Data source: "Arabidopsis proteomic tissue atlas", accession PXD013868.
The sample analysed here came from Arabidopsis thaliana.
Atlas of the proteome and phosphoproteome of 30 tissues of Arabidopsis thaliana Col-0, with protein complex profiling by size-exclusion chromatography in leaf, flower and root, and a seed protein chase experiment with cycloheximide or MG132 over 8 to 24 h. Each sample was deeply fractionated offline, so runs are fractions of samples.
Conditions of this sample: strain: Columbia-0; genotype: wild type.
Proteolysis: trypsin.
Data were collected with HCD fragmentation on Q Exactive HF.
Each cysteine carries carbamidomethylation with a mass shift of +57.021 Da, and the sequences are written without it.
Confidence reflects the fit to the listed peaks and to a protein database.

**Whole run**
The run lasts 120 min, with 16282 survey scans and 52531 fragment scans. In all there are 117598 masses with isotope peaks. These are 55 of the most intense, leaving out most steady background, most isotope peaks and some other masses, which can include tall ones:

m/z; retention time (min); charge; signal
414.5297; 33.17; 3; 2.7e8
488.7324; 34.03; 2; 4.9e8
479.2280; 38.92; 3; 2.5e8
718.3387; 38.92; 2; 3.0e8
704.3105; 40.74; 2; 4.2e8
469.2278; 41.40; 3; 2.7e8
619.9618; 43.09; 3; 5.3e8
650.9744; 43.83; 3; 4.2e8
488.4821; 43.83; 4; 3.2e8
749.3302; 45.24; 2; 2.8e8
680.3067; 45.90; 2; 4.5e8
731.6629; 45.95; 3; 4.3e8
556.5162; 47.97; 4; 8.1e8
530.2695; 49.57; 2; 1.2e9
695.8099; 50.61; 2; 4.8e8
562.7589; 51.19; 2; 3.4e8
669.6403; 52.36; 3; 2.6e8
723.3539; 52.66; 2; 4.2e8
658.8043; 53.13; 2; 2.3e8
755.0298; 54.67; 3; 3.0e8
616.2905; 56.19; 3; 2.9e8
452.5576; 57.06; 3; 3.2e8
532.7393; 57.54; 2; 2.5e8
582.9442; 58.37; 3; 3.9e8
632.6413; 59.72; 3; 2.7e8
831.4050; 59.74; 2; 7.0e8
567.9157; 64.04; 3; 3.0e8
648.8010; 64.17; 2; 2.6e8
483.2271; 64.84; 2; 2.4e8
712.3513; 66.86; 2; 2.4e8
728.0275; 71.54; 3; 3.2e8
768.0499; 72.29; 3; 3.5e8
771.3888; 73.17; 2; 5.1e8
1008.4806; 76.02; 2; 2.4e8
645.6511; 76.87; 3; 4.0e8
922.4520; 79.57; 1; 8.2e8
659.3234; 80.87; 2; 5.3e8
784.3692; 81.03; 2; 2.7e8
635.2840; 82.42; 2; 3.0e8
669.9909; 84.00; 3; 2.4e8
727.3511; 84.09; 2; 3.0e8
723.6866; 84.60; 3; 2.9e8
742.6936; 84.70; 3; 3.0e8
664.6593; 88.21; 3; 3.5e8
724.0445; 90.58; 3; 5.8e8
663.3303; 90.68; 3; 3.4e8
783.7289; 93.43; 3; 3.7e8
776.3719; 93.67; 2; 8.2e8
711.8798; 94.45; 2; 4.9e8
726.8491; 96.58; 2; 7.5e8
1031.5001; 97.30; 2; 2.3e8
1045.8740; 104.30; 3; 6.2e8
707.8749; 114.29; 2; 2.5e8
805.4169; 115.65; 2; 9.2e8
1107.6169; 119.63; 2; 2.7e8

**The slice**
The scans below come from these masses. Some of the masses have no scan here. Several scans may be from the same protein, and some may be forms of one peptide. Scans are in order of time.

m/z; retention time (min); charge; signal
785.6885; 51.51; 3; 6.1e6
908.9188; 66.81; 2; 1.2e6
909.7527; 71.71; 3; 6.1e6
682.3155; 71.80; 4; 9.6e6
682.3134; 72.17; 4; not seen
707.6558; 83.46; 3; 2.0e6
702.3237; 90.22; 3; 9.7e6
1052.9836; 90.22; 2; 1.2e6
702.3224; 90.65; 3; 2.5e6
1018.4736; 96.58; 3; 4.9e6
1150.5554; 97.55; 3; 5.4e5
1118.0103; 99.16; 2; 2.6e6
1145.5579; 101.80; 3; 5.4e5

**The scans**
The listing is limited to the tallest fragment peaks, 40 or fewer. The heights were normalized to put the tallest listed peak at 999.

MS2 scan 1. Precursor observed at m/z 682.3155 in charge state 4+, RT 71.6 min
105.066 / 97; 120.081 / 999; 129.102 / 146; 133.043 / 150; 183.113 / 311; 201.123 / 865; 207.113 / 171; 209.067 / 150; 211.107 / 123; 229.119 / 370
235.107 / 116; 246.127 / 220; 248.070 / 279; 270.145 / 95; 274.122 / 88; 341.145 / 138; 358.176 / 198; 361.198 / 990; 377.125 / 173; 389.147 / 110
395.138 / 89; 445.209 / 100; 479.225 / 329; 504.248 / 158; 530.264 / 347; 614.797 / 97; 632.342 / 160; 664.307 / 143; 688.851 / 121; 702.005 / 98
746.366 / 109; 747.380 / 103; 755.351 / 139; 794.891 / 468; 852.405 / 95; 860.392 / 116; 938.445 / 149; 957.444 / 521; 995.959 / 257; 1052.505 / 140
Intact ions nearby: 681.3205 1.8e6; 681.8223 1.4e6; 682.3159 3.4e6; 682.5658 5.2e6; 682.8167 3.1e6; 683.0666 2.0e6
Marked peaks: 361.198 y2, 860.392 y7, 957.444 y8, 479.225 y8(2+), 688.851 y11(2+), 746.366 y12(2+), 794.891 y13(2+), 530.264 y13(3+), 852.405 y14(2+), 938.445 y16(2+), 995.959 y17(2+), 664.307 y17(3+), 1052.505 y18(2+), 702.005 y18(3+), 755.351 y19(3+), 229.119 b2, 211.107 b2-H2O, 358.176 b3-H2O, 445.209 b4-H2O, 201.123 a2, 207.113 internal FS-CO, 235.107 internal FS, 246.127 internal CL-CO, 248.070 internal SC, 274.122 internal CL, 377.125 internal FSC-H2O, 389.147 internal CLD, 395.138 internal FSC, 504.248 internal PDYK, 632.342 internal PDYKK, 120.081 imm F, 133.043 imm C(cam)
Sequences that fit:
1) EVFSCLDTADPDYKKPPSAEDWR - confident

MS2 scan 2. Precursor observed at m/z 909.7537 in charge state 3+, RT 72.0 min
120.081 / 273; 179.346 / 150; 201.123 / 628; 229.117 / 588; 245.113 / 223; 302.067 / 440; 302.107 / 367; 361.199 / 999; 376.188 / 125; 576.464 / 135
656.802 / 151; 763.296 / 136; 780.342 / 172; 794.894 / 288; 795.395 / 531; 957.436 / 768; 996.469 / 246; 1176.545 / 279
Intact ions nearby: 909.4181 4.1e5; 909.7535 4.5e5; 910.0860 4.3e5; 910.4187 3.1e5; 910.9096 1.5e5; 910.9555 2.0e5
Marked peaks: 361.199 y2, 957.436 y8, 794.894 y13(2+), 229.117 b2, 376.188 b3, 201.123 a2, 120.081 imm F, 795.395 y13(2+)+i
Sequences that fit:
1) EVFSCLDTADPDYKKPPSAEDWR at M+1 - tentative

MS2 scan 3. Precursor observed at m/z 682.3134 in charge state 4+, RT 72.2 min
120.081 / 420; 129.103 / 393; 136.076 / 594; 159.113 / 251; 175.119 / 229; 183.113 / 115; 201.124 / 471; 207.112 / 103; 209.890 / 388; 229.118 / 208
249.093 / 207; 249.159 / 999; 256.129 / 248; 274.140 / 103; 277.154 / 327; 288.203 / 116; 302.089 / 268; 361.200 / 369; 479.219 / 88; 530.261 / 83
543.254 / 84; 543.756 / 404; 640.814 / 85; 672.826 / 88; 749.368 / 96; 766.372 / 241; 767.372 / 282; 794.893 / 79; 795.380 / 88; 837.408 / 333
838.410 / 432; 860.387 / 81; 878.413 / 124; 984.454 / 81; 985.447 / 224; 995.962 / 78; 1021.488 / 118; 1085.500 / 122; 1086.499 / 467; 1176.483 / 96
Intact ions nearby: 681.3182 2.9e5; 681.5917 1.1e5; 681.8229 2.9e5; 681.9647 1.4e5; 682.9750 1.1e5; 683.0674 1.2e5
The same precursor as scan 1. The peaks in common include that scan's b2, y2, y7, y8(2+), y13(2+), y13(3+) and y17(2+).
Marked peaks: 175.119 y1, 361.200 y2, 860.387 y7, 479.219 y8(2+), 794.893 y13(2+), 530.261 y13(3+), 995.962 y17(2+), 229.118 b2, 201.124 a2, 256.129 internal PSA, 120.081 imm F, 136.076 imm Y
Sequences that fit:
1) EVFSCLDTADPDYKKPPSAEDWR - fairly confident

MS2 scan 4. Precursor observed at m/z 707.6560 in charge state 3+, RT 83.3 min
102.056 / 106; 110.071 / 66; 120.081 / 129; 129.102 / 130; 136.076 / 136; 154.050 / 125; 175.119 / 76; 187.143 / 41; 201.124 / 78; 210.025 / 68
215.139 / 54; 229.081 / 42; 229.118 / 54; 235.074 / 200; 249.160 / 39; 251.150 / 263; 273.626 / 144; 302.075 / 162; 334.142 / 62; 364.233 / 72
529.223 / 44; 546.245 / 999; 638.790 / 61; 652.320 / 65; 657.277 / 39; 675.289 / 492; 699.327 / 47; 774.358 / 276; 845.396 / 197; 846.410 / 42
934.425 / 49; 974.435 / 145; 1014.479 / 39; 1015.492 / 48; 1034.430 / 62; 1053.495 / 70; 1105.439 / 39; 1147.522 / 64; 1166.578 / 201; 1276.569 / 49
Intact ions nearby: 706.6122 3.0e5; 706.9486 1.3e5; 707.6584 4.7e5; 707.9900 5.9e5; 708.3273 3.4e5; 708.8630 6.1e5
Marked peaks: 175.119 y1, 546.245 y4, 273.626 y4(2+), 675.289 y5, 774.358 y6, 845.396 y7, 974.435 y8, 235.074 b2, 334.142 b3, 1034.430 b8, 1147.522 b9, 1276.569 b10, 638.790 b10(2+), 529.223 y4-NH3, 657.277 y5-H2O, 187.143 internal TI-CO, 201.124 internal VE-CO, 215.139 internal TI, 229.118 internal VE, 102.056 imm E, 110.071 imm H, 120.081 imm F
Sequences that fit:
1) SM[Oxidation]VWEHFTIEAVEPNCR - confident

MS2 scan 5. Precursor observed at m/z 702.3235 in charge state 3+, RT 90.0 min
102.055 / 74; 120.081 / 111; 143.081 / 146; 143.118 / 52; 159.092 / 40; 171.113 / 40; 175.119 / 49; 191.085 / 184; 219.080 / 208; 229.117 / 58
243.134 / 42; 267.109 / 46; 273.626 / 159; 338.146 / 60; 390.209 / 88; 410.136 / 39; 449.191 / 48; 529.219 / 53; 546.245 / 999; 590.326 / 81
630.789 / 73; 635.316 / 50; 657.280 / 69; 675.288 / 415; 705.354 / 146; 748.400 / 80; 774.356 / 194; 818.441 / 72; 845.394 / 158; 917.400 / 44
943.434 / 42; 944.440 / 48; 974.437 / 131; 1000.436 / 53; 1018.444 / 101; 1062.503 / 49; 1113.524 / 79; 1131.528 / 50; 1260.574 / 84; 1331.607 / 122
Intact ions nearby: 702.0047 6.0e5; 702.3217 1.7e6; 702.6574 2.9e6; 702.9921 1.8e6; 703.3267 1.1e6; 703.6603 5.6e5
Against scan 4, the neutral mass is about 16.00 Da lighter. Shared peaks include that scan's y1, y4, y4(2+), y5, y6, y7 and y8. Shifted by that mass, divided by the ion's charge: that scan's b2 to 219.080, b8 to 1018.444, b9 to 1131.528, b10 to 1260.574, b10(2+) to 630.789.
Marked peaks: 175.119 y1, 449.191 y3, 546.245 y4, 273.626 y4(2+), 675.288 y5, 338.146 y5(2+), 774.356 y6, 845.394 y7, 974.437 y8, 219.080 b2, 917.400 b7, 1018.444 b8, 1131.528 b9, 1260.574 b10, 630.789 b10(2+), 1331.607 b11, 529.219 y4-NH3, 657.280 y5-H2O, 1000.436 b8-H2O, 1113.524 b9-H2O, 191.085 a2, 143.118 internal AV-CO, 171.113 internal AV, 229.117 internal VE, 243.134 internal IE, 267.109 internal EH, 102.055 imm E, 120.081 imm F, 159.092 imm W
Sequences that fit:
1) SMVWEHFTIEAVEPNCR - confident

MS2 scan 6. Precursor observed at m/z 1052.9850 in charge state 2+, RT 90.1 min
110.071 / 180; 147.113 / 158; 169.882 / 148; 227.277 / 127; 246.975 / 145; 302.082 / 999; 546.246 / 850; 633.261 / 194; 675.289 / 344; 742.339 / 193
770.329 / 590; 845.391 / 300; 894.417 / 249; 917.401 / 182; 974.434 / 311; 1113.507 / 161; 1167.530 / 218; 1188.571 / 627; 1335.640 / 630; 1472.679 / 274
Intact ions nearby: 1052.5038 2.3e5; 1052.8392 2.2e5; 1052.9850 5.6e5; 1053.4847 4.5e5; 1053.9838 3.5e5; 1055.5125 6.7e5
The same neutral mass as scan 5, in a different charge state and at about the same time. The peaks in common include that scan's b7, y4, y5, y7 and y8.
Marked peaks: 546.246 y4, 675.289 y5, 845.391 y7, 974.434 y8, 1188.571 y10, 1335.640 y11, 1472.679 y12, 894.417 y14(2+), 633.261 b5, 770.329 b6, 917.401 b7, 1113.507 b9-H2O, 742.339 a6, 110.071 imm H
Sequences that fit:
1) SMVWEHFTIEAVEPNCR - confident

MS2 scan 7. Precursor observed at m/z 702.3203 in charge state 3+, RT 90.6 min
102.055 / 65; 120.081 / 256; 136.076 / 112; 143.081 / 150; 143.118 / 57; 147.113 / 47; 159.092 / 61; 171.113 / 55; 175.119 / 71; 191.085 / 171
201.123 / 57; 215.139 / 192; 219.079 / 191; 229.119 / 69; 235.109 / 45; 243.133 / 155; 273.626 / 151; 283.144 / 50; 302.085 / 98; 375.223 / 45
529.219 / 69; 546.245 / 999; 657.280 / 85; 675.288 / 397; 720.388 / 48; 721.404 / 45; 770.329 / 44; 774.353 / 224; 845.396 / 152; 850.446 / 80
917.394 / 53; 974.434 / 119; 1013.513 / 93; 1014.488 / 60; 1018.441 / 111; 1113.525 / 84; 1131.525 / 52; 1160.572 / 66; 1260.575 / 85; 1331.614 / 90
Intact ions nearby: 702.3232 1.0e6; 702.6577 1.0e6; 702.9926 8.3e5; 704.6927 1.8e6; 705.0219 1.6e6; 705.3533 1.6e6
Same precursor as scan 5. Shared peaks include that scan's b11, y1, y4, y4(2+), y5, y6, y7 and y8.
Marked peaks: 175.119 y1, 546.245 y4, 273.626 y4(2+), 675.288 y5, 774.353 y6, 845.396 y7, 974.434 y8, 219.079 b2, 770.329 b6, 917.394 b7, 1018.441 b8, 1131.525 b9, 1260.575 b10, 1331.614 b11, 529.219 y4-NH3, 657.280 y5-H2O, 1113.525 b9-H2O, 191.085 a2, 143.118 internal AV-CO, 171.113 internal AV, 201.123 internal VE-CO, 215.139 internal TI, 229.119 internal VE, 243.133 internal IE, 102.055 imm E, 120.081 imm F, 159.092 imm W
Sequences that fit:
1) SMVWEHFTIEAVEPNCR - fairly confident

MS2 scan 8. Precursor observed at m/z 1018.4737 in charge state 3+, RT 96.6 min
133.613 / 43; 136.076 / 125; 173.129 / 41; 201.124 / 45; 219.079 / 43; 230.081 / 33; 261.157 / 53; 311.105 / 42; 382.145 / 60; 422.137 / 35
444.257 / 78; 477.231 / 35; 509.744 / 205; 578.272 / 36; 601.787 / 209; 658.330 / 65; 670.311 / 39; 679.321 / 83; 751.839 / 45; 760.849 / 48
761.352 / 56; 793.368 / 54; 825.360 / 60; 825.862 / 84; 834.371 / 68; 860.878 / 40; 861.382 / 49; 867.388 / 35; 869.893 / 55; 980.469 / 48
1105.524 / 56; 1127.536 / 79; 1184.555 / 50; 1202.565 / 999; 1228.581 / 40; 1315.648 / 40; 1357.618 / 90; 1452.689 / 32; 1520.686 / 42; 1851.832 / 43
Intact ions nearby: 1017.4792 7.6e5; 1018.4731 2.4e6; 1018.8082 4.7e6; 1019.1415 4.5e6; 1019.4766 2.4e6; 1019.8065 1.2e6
Marked peaks: 261.157 y3, 477.231 y5, 578.272 y6, 679.321 y7, 793.368 y8, 509.744 y10(2+), 1105.524 y11, 1202.565 y12, 601.787 y12(2+), 1315.648 y13, 658.330 y13(2+), 201.124 b2, 867.388 b8, 980.469 b9, 1127.536 b10, 1228.581 b11, 1357.618 b12, 1520.686 b13, 760.849 b13(2+), 834.371 b14(2+), 869.893 b15(2+), 1851.832 b16, 1184.555 y12-H2O, 670.311 b12-H2O(2+), 751.839 b13-H2O(2+), 825.360 b14-H2O(2+), 860.878 b15-H2O(2+), 173.129 a2, 219.079 internal M[Oxidation]A, 311.105 internal YM[Oxidation], 382.145 internal YM[Oxidation]A, 136.076 imm Y, 761.352 b13(2+)+i, 825.862 b14-H2O(2+)+i, 861.382 b15-H2O(2+)+i
Sequences that fit:
1) TVDDGIHELFTEYM[Oxidation]ALPSPQNTTSEGGK - confident

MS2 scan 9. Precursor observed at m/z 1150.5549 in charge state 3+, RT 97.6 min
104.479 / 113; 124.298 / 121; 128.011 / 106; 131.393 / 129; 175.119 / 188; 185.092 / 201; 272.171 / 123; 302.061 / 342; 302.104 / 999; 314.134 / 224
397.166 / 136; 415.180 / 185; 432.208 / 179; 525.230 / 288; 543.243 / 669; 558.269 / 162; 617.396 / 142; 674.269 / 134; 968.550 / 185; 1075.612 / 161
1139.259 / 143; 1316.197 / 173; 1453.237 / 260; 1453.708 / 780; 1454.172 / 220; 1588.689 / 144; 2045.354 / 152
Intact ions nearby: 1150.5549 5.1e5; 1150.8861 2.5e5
Marked peaks: 175.119 y1, 968.550 y8, 1453.708 y25(2+), 185.092 b2, 314.134 b3, 415.180 b4, 543.243 b5, 397.166 b4-H2O, 525.230 b5-H2O
Sequences that fit:
1) SPETQPIEETALEVYN[Deamidated]DTEM[Oxidation]VSPETQPIKR at M+1 - tentative
2) SPETQPIEETALEVYNDTEM[Oxidation]VSPETQPIKR at M+2 - doubtful

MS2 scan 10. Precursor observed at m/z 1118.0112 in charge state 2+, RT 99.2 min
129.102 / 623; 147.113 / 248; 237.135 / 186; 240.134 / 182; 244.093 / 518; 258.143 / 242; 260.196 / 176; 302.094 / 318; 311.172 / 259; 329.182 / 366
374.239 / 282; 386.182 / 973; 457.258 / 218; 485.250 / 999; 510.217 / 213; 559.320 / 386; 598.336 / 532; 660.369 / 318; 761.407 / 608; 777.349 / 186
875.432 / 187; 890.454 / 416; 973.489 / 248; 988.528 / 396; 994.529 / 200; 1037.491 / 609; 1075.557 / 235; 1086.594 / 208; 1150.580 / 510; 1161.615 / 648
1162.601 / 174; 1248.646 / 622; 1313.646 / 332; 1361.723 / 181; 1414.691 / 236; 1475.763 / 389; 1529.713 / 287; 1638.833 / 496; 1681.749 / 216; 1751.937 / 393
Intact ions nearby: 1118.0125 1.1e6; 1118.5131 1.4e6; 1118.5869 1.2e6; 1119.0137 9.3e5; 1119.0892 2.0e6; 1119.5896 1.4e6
Marked peaks: 147.113 y1, 260.196 y2, 374.239 y3, 559.320 y5, 660.369 y6, 761.407 y7, 890.454 y8, 1037.491 y9, 1150.580 y10, 1313.646 y11, 1414.691 y12, 1529.713 y13, 244.093 b3, 129.102 y1-H2O, 973.489 y9-CH4SO, 240.134 internal GLS-H2O, 258.143 internal GLS
Sequences that fit:
1) ADGLSDFDTYIM[Oxidation]ETTGQNLK - confident

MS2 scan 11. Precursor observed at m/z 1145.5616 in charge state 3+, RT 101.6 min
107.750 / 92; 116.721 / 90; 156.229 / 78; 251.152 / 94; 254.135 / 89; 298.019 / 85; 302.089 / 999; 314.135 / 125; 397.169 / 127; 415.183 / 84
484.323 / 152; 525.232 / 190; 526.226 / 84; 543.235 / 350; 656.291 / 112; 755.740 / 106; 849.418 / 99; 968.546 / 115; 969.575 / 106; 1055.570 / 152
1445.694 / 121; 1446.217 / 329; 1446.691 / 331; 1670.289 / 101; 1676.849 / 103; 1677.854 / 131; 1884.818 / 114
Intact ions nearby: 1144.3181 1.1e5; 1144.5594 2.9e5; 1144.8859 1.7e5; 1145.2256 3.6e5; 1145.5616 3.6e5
Marked peaks: 968.546 y8, 1055.570 y9, 314.135 b3, 415.183 b4, 543.235 b5, 397.169 b4-H2O, 525.232 b5-H2O
Sequences that fit:
1) SPETQPIEETALEVYNDTEMVSPETQPIKR at M+3 - doubtful
2) SPETQPIEETALEVYN[Deamidated]DTEMVSPETQPIKR at M+2 - doubtful

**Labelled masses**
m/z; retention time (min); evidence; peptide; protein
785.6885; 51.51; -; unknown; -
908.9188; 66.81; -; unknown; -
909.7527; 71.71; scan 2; EVFSCLDTADPDYKKPPSAEDWR at M+1 (uncertain); HAT, if the peptide is right
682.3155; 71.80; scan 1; EVFSCLDTADPDYKKPPSAEDWR; HAT
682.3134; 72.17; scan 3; EVFSCLDTADPDYKKPPSAEDWR; HAT
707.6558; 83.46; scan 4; SM[Oxidation]VWEHFTIEAVEPNCR; HAT
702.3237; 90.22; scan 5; SMVWEHFTIEAVEPNCR; HAT
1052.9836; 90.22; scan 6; SMVWEHFTIEAVEPNCR; HAT
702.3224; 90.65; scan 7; SMVWEHFTIEAVEPNCR; HAT
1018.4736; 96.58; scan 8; TVDDGIHELFTEYM[Oxidation]ALPSPQNTTSEGGK; HAT
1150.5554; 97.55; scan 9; SPETQPIEETALEVYN[Deamidated]DTEM[Oxidation]VSPETQPIKR at M+1 (only a guess); HAT, if the peptide is right
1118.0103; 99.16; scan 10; ADGLSDFDTYIM[Oxidation]ETTGQNLK; HAT
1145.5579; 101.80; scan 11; SPETQPIEETALEVYNDTEMVSPETQPIKR at M+3 (only a guess); HAT, if the peptide is right

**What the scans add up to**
- Scans 1, 3, 4, 5, 6, 7, 8 and 10: 4 peptides of Zinc finger BED domain-containing protein DAYSLEEPER (HAT, Q9M2N5). These scans cover residues 68-84, 414-436 and 543-590 of its 696 residues. Scans 2, 9 and 11 may belong here too.